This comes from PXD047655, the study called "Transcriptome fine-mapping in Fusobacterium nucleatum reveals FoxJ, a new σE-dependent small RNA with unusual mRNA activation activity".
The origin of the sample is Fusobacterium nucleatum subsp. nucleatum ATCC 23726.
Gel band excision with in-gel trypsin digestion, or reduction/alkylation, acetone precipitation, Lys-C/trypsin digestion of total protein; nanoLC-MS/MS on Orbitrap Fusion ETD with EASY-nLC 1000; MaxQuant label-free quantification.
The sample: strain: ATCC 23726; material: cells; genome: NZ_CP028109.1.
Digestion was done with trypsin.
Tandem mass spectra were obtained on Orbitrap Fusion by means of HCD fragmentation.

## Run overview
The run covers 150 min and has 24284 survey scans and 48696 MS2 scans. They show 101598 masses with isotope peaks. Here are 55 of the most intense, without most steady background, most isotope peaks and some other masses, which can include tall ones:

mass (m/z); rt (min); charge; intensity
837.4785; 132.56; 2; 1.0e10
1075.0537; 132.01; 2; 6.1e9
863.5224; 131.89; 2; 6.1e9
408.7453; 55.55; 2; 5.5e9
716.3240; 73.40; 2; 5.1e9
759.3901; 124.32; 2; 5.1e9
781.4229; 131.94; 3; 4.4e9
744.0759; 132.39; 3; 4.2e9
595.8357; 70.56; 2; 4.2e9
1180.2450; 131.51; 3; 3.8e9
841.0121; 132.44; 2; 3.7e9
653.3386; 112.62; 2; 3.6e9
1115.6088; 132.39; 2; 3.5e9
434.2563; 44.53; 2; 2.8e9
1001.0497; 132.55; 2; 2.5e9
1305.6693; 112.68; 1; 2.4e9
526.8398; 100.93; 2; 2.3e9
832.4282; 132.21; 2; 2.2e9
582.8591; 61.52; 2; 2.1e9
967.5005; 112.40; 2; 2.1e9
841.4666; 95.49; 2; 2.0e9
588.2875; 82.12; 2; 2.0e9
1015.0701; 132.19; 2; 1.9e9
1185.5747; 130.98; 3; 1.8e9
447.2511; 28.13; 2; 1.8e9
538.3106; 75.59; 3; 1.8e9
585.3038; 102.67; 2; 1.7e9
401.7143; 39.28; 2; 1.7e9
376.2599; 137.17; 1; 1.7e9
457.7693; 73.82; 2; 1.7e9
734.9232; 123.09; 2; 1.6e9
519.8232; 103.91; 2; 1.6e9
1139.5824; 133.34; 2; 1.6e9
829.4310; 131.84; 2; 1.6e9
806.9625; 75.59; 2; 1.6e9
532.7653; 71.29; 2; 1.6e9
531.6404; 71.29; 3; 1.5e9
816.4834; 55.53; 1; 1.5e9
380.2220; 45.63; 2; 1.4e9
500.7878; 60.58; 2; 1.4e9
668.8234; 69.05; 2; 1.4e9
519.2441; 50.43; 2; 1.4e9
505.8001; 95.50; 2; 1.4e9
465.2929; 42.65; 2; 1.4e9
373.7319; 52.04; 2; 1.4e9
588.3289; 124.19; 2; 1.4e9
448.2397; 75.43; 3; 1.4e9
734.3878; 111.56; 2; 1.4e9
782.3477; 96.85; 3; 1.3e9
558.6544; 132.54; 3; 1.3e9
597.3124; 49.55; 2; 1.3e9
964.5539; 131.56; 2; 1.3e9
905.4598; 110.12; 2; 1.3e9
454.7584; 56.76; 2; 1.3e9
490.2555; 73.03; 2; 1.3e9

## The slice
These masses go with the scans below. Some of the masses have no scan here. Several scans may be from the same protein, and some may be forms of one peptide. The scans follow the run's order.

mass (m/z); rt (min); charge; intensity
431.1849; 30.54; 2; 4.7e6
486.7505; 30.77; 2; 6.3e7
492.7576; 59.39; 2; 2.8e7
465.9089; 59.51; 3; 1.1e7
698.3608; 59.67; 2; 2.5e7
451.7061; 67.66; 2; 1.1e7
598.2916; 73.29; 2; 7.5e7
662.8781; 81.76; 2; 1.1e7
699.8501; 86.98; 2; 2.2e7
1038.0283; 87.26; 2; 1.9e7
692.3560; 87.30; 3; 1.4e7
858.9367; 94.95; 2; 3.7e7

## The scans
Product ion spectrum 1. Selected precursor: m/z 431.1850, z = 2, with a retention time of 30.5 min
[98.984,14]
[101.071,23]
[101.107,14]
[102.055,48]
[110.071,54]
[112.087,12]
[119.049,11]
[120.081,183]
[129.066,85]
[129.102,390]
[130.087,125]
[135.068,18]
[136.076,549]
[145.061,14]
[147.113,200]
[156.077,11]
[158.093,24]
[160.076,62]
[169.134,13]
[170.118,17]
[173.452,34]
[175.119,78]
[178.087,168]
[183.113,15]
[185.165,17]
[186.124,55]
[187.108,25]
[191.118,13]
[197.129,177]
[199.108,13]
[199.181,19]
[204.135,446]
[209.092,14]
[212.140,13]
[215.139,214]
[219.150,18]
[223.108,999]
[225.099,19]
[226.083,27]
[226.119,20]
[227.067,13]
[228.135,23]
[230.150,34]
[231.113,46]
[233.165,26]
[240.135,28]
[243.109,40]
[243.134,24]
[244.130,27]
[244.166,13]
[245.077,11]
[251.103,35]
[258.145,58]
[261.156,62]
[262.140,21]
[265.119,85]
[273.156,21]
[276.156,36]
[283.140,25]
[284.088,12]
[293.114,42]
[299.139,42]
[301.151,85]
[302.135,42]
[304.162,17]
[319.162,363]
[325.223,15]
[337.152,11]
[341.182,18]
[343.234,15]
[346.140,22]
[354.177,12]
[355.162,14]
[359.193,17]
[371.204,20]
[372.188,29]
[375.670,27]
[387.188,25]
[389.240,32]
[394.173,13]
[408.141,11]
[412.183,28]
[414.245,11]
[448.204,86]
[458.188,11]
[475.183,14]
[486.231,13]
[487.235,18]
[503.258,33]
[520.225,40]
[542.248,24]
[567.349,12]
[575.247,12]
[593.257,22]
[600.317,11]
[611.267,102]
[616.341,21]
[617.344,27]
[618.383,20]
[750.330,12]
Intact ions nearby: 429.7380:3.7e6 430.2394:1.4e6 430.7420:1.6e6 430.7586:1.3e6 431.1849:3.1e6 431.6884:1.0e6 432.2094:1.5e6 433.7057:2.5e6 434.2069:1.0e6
Peak labels: 101.107 (imm(K)); 102.055 (imm(E)); 129.102 (y1-H2O); 130.087 (y1-NH3); 136.076 (imm(Y)); 147.113 (y1); 186.124 (y2-H2O); 187.108 (y2-NH3); 204.135 (y2); 223.108 (a2); 227.067 (int EN[Deamidated]-H2O); 245.077 (int EN[Deamidated]); 251.103 (b2); 265.119 (int YE-CO); 293.114 (int YE); 301.151 (y3-H2O); 302.135 (y3-NH3); 319.162 (y3); 408.141 (int YEN[Deamidated]); 448.204 (y4); 593.257 (y5-H2O); 611.267 (y5)
Interpretation: SYYEN[Deamidated]GK 99%

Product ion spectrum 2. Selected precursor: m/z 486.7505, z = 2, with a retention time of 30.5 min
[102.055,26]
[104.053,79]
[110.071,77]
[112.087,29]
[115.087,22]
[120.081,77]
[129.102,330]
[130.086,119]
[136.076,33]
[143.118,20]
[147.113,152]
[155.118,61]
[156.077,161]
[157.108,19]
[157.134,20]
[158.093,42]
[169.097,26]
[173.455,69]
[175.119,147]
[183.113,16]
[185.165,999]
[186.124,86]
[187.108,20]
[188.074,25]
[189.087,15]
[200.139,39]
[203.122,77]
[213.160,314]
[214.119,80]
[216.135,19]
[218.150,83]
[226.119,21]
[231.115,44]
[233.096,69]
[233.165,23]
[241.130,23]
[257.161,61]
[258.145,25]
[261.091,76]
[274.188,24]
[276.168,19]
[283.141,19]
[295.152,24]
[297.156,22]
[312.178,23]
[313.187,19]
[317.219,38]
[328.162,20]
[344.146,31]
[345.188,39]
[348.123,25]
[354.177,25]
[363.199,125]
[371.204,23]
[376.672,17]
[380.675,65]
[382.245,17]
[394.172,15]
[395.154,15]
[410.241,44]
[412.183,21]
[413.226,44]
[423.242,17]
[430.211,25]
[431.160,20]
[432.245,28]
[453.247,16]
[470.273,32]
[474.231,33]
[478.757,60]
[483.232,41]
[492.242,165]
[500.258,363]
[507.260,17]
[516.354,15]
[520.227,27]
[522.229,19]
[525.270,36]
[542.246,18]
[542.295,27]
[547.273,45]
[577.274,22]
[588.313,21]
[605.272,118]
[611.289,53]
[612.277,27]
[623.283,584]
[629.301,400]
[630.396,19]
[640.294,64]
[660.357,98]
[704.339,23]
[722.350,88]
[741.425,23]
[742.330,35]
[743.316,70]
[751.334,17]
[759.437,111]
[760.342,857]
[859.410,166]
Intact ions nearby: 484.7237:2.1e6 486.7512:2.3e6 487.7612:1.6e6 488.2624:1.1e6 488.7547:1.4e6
Peak labels: 102.055 (imm(E)); 104.053 (imm(M)); 110.071 (imm(H)); 112.087 (imm(R-NH3)); 156.077 (y1); 185.165 (a2); 189.087 (int ST); 203.122 (int VM-CO); 213.160 (b2); 231.115 (int VM); 233.096 (int ME-CO); 261.091 (int ME); 295.152 (y2-NH3); 312.178 (y2); 345.188 (int STR); 348.123 (int MES); 380.675 (y6^2+); 413.226 (y3); 430.211 (y7^2+); 474.231 (int ESTR); 483.232 (y4-NH3); 500.258 (y4); 611.289 (y5-H2O); 612.277 (y5-NH3); 629.301 (y5); 742.330 (y6-H2O); 743.316 (y6-NH3); 760.342 (y6); 859.410 (y7)
Interpretation: IVMESTRH 99%

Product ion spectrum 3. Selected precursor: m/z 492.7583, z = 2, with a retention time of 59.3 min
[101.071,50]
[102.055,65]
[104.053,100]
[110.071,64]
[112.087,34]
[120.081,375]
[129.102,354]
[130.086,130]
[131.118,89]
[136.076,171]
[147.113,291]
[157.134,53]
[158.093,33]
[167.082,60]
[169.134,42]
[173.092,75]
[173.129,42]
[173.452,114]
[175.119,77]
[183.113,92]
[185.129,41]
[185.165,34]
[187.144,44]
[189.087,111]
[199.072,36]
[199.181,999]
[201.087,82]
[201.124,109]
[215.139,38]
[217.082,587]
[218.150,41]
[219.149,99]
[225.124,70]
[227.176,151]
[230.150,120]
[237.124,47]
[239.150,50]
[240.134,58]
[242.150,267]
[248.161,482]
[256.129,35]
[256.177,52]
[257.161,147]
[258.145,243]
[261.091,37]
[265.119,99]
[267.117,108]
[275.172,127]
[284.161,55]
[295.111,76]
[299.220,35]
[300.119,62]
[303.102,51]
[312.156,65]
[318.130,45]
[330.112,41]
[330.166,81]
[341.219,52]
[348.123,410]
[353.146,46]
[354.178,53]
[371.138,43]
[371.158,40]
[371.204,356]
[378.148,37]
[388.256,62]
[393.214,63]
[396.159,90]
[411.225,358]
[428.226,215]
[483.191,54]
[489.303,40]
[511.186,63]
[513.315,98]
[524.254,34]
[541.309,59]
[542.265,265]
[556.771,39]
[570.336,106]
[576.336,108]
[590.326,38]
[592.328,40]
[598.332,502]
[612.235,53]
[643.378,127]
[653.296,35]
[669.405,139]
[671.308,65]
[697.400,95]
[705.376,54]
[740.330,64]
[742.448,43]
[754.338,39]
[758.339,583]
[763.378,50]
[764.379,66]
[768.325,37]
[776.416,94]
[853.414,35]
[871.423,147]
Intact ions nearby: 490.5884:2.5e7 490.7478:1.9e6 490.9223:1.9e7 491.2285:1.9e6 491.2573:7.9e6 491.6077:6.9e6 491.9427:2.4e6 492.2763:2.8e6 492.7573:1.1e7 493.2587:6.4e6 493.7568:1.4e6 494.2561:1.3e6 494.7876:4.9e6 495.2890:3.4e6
Peak labels: 102.055 (imm(E)); 104.053 (imm(M)); 129.102 (y1-H2O); 130.086 (y1-NH3); 136.076 (imm(Y)); 147.113 (y1); 199.181 (a2); 227.176 (b2); 230.150 (y2-H2O); 248.161 (y2); 312.156 (int LSE-H2O); 330.112 (int SEM-H2O); 330.166 (int LSE); 348.123 (int SEM); 371.158 (y6-NH3^2+); 378.148 (int MYT-H2O); 393.214 (y3-H2O); 396.159 (int MYT); 411.225 (y3); 511.186 (int SEMY); 524.254 (y4-H2O); 542.265 (y4); 653.296 (y5-H2O); 671.308 (y5); 740.330 (y6-H2O); 758.339 (y6); 853.414 (y7-H2O); 871.423 (y7)
Interpretation: LLSEMYTK 99%

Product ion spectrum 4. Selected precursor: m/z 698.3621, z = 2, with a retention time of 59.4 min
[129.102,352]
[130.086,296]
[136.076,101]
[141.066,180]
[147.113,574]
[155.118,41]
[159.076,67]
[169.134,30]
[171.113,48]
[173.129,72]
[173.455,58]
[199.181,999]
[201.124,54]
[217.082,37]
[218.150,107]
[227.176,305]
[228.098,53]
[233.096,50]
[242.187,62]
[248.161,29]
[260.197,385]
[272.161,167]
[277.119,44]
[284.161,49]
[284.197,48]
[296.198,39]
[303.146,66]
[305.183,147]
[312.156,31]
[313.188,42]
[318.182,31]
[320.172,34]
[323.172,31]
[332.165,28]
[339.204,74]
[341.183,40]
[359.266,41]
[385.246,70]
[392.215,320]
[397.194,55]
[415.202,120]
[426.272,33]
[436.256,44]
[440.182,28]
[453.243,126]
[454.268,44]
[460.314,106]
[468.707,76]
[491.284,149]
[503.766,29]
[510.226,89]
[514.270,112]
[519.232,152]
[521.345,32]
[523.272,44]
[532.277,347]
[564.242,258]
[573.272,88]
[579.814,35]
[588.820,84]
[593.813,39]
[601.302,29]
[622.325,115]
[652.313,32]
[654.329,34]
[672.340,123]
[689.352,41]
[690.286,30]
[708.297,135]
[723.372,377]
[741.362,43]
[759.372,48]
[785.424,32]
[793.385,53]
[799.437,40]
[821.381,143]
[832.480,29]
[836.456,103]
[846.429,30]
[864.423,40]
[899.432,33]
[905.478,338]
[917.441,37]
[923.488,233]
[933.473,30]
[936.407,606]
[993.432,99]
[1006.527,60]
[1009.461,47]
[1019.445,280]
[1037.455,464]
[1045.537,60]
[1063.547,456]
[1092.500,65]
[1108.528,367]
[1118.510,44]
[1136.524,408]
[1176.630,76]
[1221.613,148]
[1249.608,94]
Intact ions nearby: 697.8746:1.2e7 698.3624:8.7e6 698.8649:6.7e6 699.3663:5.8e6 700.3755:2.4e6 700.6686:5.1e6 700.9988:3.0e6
Peak labels: 129.102 (y1-H2O); 130.086 (y1-NH3); 136.076 (imm(Y)); 147.113 (y1); 242.187 (y2-H2O); 260.197 (y2); 303.146 (b2-NH3); 320.172 (b2); 359.266 (y3); 460.314 (y4); 468.707 (b8^2+); 510.226 (b9-H2O^2+); 519.232 (b9^2+); 564.242 (b4); 689.352 (parent-H2O^2+); 690.286 (b6-H2O); 708.297 (b6); 793.385 (a7); 821.381 (b7); 832.480 (y8); 936.407 (b8); 1009.461 (a9); 1019.445 (b9-H2O); 1037.455 (b9); 1108.528 (a10); 1118.510 (b10-H2O); 1136.524 (b10); 1221.613 (a11); 1249.608 (b11)
Interpretation: YREDGSLDTVIK 99%

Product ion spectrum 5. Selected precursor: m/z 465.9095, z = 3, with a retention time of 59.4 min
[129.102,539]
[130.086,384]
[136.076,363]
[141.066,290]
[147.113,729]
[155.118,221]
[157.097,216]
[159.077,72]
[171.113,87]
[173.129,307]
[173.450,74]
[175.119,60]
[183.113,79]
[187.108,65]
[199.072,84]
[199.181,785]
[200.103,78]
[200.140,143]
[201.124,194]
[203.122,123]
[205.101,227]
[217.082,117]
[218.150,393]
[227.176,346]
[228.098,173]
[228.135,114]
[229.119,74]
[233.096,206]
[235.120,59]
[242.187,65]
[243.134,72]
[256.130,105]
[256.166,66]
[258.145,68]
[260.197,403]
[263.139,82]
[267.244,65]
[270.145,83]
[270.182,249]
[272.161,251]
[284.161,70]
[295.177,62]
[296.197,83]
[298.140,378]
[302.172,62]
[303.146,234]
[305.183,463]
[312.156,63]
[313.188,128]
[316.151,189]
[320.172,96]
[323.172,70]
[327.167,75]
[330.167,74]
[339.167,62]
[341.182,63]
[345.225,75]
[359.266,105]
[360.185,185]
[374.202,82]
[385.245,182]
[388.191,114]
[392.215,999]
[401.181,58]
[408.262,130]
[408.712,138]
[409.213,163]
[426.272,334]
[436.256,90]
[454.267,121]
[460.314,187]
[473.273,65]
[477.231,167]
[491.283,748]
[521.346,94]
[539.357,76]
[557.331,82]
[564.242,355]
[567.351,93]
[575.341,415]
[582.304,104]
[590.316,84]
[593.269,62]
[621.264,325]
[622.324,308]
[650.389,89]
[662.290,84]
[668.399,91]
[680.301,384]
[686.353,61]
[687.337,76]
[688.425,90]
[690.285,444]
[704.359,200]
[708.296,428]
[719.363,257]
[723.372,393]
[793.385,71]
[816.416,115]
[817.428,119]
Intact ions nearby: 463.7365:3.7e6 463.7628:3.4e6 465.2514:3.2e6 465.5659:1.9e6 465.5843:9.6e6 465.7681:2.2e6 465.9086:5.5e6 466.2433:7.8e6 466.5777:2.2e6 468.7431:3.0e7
The same neutral mass as scan 4, in a different charge state and at about the same time. The peaks in common include scan 4's b2, b4, b6, y1, y2, y3 and y4.
Peak labels: 129.102 (y1-H2O); 130.086 (y1-NH3); 136.076 (imm(Y)); 147.113 (y1); 242.187 (y2-H2O); 258.145 (int GSL); 260.197 (y2); 298.140 (int SLD-H2O); 303.146 (b2-NH3); 312.156 (int LDT-H2O); 316.151 (int SLD); 320.172 (b2); 330.167 (int LDT); 359.266 (y3); 401.181 (int RED); 460.314 (y4); 557.331 (y5-H2O); 564.242 (b4); 575.341 (y5); 593.269 (a5); 621.264 (b5); 680.301 (a6); 688.425 (y6); 690.285 (b6-H2O); 708.296 (b6)
Interpretation: YREDGSLDTVIK 99%

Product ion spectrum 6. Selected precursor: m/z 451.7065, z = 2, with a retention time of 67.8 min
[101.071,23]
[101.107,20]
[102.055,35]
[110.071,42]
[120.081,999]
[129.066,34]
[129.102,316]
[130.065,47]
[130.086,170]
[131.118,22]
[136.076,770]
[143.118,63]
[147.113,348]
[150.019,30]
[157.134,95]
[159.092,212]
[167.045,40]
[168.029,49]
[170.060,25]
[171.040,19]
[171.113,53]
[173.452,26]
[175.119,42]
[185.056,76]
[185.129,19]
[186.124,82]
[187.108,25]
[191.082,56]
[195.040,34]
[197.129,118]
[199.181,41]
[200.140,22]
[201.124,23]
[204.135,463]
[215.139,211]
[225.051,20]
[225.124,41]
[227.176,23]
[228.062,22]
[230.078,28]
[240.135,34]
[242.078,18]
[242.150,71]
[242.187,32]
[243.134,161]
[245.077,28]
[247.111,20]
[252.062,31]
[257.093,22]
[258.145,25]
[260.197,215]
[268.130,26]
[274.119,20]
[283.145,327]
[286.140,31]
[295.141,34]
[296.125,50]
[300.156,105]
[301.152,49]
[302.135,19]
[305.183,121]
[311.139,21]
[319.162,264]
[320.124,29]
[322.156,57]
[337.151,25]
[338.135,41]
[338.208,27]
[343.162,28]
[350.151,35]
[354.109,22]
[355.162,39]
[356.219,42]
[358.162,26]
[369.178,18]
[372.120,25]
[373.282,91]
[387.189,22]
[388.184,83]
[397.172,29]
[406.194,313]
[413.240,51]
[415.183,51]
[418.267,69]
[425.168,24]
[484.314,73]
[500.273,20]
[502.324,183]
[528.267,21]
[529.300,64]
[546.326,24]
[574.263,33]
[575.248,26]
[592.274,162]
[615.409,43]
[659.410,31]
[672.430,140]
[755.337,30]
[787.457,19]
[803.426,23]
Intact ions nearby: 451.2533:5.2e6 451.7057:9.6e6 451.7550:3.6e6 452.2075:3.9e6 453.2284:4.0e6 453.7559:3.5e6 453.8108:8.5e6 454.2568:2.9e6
Peak labels: 101.107 (imm(K)); 120.081 (imm(F)); 129.102 (y1-H2O); 130.086 (y1-NH3); 136.076 (imm(Y)); 147.113 (y1); 159.092 (imm(W)); 186.124 (y2-H2O); 187.108 (y2-NH3); 204.135 (y2); 274.119 (int WS); 283.145 (a2); 301.152 (y3-H2O); 302.135 (y3-NH3); 311.139 (b2); 319.162 (y3); 322.156 (int YW-CO); 350.151 (int YW); 388.184 (y4-H2O); 406.194 (y4); 574.263 (y5-H2O); 575.248 (y5-NH3); 592.274 (y5); 755.337 (y6)
Interpretation: FYWSN[Deamidated]GK 99%

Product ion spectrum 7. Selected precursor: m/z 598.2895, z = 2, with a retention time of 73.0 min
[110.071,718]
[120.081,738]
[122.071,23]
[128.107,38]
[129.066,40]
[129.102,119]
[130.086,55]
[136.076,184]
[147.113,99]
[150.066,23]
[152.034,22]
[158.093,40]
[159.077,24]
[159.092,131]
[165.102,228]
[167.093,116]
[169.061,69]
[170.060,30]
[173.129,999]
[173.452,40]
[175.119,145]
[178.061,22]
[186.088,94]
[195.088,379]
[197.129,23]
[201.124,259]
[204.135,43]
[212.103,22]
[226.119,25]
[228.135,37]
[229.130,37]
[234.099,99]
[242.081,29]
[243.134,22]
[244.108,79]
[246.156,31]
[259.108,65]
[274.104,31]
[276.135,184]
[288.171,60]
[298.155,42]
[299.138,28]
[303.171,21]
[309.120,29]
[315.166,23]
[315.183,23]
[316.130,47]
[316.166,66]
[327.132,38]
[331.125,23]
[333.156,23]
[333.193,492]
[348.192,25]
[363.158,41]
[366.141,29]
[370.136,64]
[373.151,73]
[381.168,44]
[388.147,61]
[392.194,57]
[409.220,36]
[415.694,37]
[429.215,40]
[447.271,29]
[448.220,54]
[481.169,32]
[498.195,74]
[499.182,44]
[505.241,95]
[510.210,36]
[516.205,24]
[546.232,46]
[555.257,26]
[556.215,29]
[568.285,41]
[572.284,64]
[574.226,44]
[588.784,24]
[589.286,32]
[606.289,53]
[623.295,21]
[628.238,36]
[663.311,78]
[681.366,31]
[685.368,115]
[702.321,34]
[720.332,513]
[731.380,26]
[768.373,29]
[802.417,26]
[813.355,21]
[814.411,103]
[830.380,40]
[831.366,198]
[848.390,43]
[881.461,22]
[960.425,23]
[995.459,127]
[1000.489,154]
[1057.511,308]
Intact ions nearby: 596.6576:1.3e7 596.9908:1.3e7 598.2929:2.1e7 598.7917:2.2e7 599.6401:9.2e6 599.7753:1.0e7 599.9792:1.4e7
Peak labels: 120.081 (imm(F)); 129.102 (y1-H2O); 130.086 (y1-NH3); 147.113 (y1); 158.093 (int QG-CO); 159.077 (int GT); 159.092 (imm(W)); 173.129 (a2); 186.088 (int QG); 201.124 (b2); 274.104 (int TGD); 276.135 (int FQ); 315.183 (y2-H2O); 316.166 (y2-NH3); 331.125 (int GTGD); 333.156 (int FQG); 333.193 (y2); 348.192 (b3); 415.694 (y8-H2O^2+); 448.220 (y3); 505.241 (y4); 572.284 (b6-H2O); 589.286 (parent-H2O^2+); 606.289 (y5); 663.311 (y6); 702.321 (y7-H2O); 720.332 (y7); 830.380 (y8-H2O); 831.366 (y8-NH3); 848.390 (y8); 995.459 (y9)
Interpretation: SIFQGGTGDWK 99%
Likely co-fragmented peptide: HGWELYYAR [z=2] - 175.119 (y1); 195.088 (b2); 246.156 (y2); 381.168 (b3); 409.220 (y3); 510.210 (b4); 623.295 (b5); 685.368 (y5); 814.411 (y6); 1000.489 (y7); 1057.511 (y8)

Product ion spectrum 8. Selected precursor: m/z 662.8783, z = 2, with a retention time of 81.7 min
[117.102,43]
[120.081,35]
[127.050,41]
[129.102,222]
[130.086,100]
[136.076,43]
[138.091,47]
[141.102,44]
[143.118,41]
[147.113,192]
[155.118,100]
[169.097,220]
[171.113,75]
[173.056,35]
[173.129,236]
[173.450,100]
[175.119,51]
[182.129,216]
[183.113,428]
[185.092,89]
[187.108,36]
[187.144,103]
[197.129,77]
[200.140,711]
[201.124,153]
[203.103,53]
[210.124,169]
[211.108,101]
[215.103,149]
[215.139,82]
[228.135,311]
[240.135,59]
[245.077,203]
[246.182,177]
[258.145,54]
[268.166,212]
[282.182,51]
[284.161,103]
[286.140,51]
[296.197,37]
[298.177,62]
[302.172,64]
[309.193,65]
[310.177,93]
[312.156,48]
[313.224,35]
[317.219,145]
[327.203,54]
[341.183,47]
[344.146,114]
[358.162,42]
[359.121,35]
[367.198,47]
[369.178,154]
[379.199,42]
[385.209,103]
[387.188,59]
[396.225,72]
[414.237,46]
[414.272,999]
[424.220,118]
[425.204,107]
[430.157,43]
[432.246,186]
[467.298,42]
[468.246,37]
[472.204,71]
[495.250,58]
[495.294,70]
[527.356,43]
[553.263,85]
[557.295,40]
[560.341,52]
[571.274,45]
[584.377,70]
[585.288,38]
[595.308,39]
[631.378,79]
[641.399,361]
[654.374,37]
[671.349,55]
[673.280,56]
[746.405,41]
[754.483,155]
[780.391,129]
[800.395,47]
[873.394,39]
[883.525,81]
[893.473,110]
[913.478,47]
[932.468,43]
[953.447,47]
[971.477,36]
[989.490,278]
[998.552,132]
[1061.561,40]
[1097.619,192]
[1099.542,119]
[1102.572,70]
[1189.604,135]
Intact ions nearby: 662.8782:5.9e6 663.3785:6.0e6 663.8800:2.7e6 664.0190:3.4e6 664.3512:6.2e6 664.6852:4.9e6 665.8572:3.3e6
Peak labels: 129.102 (y1-H2O); 130.086 (y1-NH3); 141.102 (int PA-CO); 143.118 (int LG-CO); 147.113 (y1); 169.097 (int PA); 171.113 (int LG); 187.108 (int VD-CO); 200.140 (a2); 210.124 (b2-H2O); 211.108 (b2-NH3); 215.103 (int VD); 228.135 (b2); 245.077 (int DE); 246.182 (y2); 268.166 (int GLP); 282.182 (int LPA); 309.193 (b3-H2O); 310.177 (b3-NH3); 317.219 (y3); 327.203 (b3); 344.146 (int VDE); 358.162 (int DEL); 414.272 (y4); 424.220 (b4-H2O); 425.204 (b4-NH3); 527.356 (y5); 553.263 (b5-H2O); 571.274 (b5); 584.377 (y6); 641.399 (y7); 754.483 (y8); 780.391 (b8-H2O); 883.525 (y9); 893.473 (b9-H2O); 998.552 (y10); 1061.561 (b11-H2O); 1097.619 (y11)
Interpretation: QVVDELGGLPAVK 99%
Likely co-fragmented peptide: VQGEIEYFVSR [z=2] - 175.119 (y1); 671.349 (y5); 800.395 (y6); 913.478 (y7); 1099.542 (y9)

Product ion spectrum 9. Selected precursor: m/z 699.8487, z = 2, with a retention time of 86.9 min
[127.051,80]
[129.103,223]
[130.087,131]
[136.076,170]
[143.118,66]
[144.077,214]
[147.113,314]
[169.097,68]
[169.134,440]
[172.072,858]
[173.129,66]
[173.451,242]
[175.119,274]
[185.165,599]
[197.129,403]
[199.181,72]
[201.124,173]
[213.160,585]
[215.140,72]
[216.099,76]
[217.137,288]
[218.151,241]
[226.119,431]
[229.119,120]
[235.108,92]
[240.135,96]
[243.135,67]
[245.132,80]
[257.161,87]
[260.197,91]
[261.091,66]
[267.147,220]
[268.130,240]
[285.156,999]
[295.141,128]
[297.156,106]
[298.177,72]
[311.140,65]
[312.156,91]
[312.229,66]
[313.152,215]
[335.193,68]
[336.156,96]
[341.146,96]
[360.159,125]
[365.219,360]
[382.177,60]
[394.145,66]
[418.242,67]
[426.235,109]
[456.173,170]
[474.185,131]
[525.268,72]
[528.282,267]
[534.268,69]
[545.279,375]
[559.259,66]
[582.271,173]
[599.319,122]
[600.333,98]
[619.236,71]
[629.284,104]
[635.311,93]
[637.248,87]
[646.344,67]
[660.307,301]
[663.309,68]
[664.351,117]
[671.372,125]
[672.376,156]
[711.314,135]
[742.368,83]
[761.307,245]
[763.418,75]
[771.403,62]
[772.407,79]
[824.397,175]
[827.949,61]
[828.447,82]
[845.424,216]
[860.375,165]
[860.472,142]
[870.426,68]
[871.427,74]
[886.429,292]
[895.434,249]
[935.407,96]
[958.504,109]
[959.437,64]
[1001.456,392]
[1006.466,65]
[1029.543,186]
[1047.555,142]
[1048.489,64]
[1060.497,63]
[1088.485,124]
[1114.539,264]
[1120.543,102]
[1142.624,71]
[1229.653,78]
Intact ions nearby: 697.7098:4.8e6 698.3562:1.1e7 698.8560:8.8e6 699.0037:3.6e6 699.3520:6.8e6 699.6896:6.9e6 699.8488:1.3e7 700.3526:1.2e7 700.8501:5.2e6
Peak labels: 129.103 (y1-H2O); 130.087 (y1-NH3); 136.076 (imm(Y)); 144.077 (a2); 147.113 (y1); 172.072 (b2); 201.124 (y2-NH3); 218.151 (y2); 257.161 (a3); 267.147 (b3-H2O); 268.130 (b3-NH3); 285.156 (b3); 336.156 (int TAY); 365.219 (y3); 382.177 (int AYF); 528.282 (y4); 599.319 (y5); 886.429 (y8); 1001.456 (y9); 1114.539 (y10)
Interpretation: NGLLDGETAYFAK 99%
Likely co-fragmented peptide: SDDRTGEVVEFPVTLDTSK [z=3] - 335.193 (y3); 664.351 (y6); 761.307 (b7); 763.418 (y7); 860.375 (b8); 860.472 (y8); 1088.485 (b10)

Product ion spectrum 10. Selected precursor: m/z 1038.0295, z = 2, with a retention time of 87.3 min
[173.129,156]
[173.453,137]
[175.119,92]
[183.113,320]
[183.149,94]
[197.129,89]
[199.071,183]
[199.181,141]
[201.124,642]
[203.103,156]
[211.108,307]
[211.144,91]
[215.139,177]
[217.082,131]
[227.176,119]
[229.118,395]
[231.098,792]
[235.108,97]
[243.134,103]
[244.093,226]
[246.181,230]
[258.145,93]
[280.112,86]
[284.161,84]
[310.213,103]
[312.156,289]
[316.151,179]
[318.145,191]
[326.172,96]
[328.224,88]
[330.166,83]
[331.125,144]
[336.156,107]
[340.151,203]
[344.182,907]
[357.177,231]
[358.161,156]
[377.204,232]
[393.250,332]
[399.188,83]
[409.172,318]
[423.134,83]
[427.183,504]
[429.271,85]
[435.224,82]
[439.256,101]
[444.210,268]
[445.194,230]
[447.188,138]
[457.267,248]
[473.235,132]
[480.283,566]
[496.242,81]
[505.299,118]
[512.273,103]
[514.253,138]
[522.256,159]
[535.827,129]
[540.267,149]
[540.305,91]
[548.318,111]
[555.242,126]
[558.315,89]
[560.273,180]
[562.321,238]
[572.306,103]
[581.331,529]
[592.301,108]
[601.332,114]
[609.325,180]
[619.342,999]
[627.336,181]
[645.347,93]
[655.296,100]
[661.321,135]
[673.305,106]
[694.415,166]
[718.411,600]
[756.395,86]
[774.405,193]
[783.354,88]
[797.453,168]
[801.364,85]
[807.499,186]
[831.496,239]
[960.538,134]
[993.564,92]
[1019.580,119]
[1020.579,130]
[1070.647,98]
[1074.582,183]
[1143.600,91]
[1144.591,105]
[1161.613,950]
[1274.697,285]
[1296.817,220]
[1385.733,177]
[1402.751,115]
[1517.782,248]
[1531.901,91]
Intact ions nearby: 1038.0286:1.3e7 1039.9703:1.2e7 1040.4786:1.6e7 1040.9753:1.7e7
Peak labels: 201.124 (a2); 211.108 (b2-H2O); 229.118 (b2); 258.145 (y2-H2O); 316.151 (int VES); 330.166 (a3); 331.125 (int SNE); 340.151 (b3-H2O); 357.177 (int LDQ); 358.161 (b3); 377.204 (y3); 427.183 (b4-H2O); 444.210 (int SLDQ); 445.194 (b4); 505.299 (y4); 540.267 (b5-H2O); 562.321 (y5); 572.306 (y11-H2O^2+); 601.332 (y6-H2O); 619.342 (y6); 655.296 (b6-H2O); 673.305 (b6); 718.411 (y7); 783.354 (b7-H2O); 801.364 (b7); 831.496 (y8); 960.538 (y9); 1074.582 (y10); 1143.600 (y11-H2O); 1144.591 (y11-NH3); 1161.613 (y11); 1274.697 (y12); 1385.733 (y13-NH3); 1402.751 (y13); 1517.782 (y14)
Interpretation: EVESLDQISNEIVGGKTEK 99%

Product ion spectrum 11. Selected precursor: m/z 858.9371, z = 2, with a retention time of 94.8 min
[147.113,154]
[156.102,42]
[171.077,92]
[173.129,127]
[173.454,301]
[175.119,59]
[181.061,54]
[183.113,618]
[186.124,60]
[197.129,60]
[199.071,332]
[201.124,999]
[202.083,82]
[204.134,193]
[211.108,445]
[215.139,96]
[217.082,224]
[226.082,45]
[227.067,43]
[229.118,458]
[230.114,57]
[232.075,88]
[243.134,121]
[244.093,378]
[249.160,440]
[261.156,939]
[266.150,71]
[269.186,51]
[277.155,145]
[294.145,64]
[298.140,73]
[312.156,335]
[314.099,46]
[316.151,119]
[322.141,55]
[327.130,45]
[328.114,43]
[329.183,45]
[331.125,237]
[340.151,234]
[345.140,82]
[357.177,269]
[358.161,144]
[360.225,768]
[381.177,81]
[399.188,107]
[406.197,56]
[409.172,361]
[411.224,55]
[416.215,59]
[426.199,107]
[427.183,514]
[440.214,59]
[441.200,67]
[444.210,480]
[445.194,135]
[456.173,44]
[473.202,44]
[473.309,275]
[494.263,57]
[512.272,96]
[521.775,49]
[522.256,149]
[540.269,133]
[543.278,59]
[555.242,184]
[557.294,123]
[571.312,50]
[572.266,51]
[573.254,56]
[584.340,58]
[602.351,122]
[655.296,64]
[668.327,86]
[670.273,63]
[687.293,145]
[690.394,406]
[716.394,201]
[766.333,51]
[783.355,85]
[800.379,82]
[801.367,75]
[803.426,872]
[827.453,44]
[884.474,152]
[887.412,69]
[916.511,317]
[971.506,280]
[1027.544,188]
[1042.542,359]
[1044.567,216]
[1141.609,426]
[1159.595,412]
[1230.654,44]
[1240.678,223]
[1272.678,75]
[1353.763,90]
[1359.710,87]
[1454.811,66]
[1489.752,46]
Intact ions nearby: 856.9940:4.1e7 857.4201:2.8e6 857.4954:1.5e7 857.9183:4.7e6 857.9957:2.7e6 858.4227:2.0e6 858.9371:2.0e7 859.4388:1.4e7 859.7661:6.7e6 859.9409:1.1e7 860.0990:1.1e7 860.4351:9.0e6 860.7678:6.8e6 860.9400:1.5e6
Relative to scan 10, the neutral mass is about 358.18 Da lighter. The peaks in common include scan 10's b2, b3, b4 and b7. Shifted by that mass: scan 10's y4 to 147.113 (y1 here), y5 to 204.134 (y2 here), y6 to 261.156 (y3 here), y7 to 360.225 (y4 here), y8 to 473.309 (y5 here).
Peak labels: 147.113 (y1); 186.124 (y2-H2O); 199.071 (int ES-H2O); 201.124 (a2); 202.083 (int SN); 204.134 (y2); 211.108 (b2-H2O); 215.139 (int EI-CO); 217.082 (int ES); 229.118 (b2); 243.134 (int EI); 244.093 (int DQ); 261.156 (y3); 298.140 (int VES-H2O); 316.151 (int VES); 329.183 (int QIS); 331.125 (int SNE); 340.151 (b3-H2O); 357.177 (int LDQ); 358.161 (b3); 360.225 (y4); 427.183 (b4-H2O); 444.210 (int SLDQ); 445.194 (b4); 473.309 (y5); 540.269 (b5-H2O); 584.340 (y6-H2O); 602.351 (y6); 655.296 (b6-H2O); 716.394 (y7); 783.355 (b7-H2O); 801.367 (b7); 803.426 (y8); 916.511 (y9); 1027.544 (y10-NH3); 1044.567 (y10); 1159.595 (y11); 1272.678 (y12); 1359.710 (y13)
Interpretation: EVESLDQISNEIVGGK 99%
Likely co-fragmented peptide: YLENMTQDQTLVVASGHPTGLFR [z=3] - 175.119 (y1); 277.155 (b2); 406.197 (b3); 690.394 (y6); 827.453 (y7); 884.474 (y8); 971.506 (y9); 1042.542 (y10); 1141.609 (y11); 1240.678 (y12); 1353.763 (y13); 1454.811 (y14)

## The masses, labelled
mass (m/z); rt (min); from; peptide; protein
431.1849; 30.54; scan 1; SYYEN[Deamidated]GK; MORN repeat protein (D5RBF7)
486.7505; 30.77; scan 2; IVMESTRH; Transcriptional regulator, LysR family (D5REA1)
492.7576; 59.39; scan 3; LLSEMYTK; MORN repeat protein (D5RBF7)
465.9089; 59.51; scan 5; YREDGSLDTVIK; MORN repeat protein (D5RBF7)
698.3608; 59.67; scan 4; YREDGSLDTVIK; MORN repeat protein (D5RBF7)
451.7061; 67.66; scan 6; FYWSN[Deamidated]GK; MORN repeat protein (D5RBF7)
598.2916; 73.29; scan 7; SIFQGGTGDWK; MORN repeat protein (D5RBF7)
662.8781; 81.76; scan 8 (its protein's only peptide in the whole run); QVVDELGGLPAVK; nifU (rests on one peptide)
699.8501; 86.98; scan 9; NGLLDGETAYFAK; MORN repeat protein (D5RBF7)
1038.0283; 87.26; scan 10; EVESLDQISNEIVGGKTEK; MORN repeat protein (D5RBF7)
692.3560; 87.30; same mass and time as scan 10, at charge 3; EVESLDQISNEIVGGKTEK; MORN repeat protein (D5RBF7)
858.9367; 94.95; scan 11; EVESLDQISNEIVGGK; MORN repeat protein (D5RBF7)

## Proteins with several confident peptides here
- Scans 1, 3, 4, 5, 6, 7, 9, 10 and 11: 8 peptides of MORN repeat protein (HMPREF0397_0542, D5RBF7). These scans cover residues 26-44, 120-132, 138-145, 154-160, 188-205 and 224-235 of its 247 residues.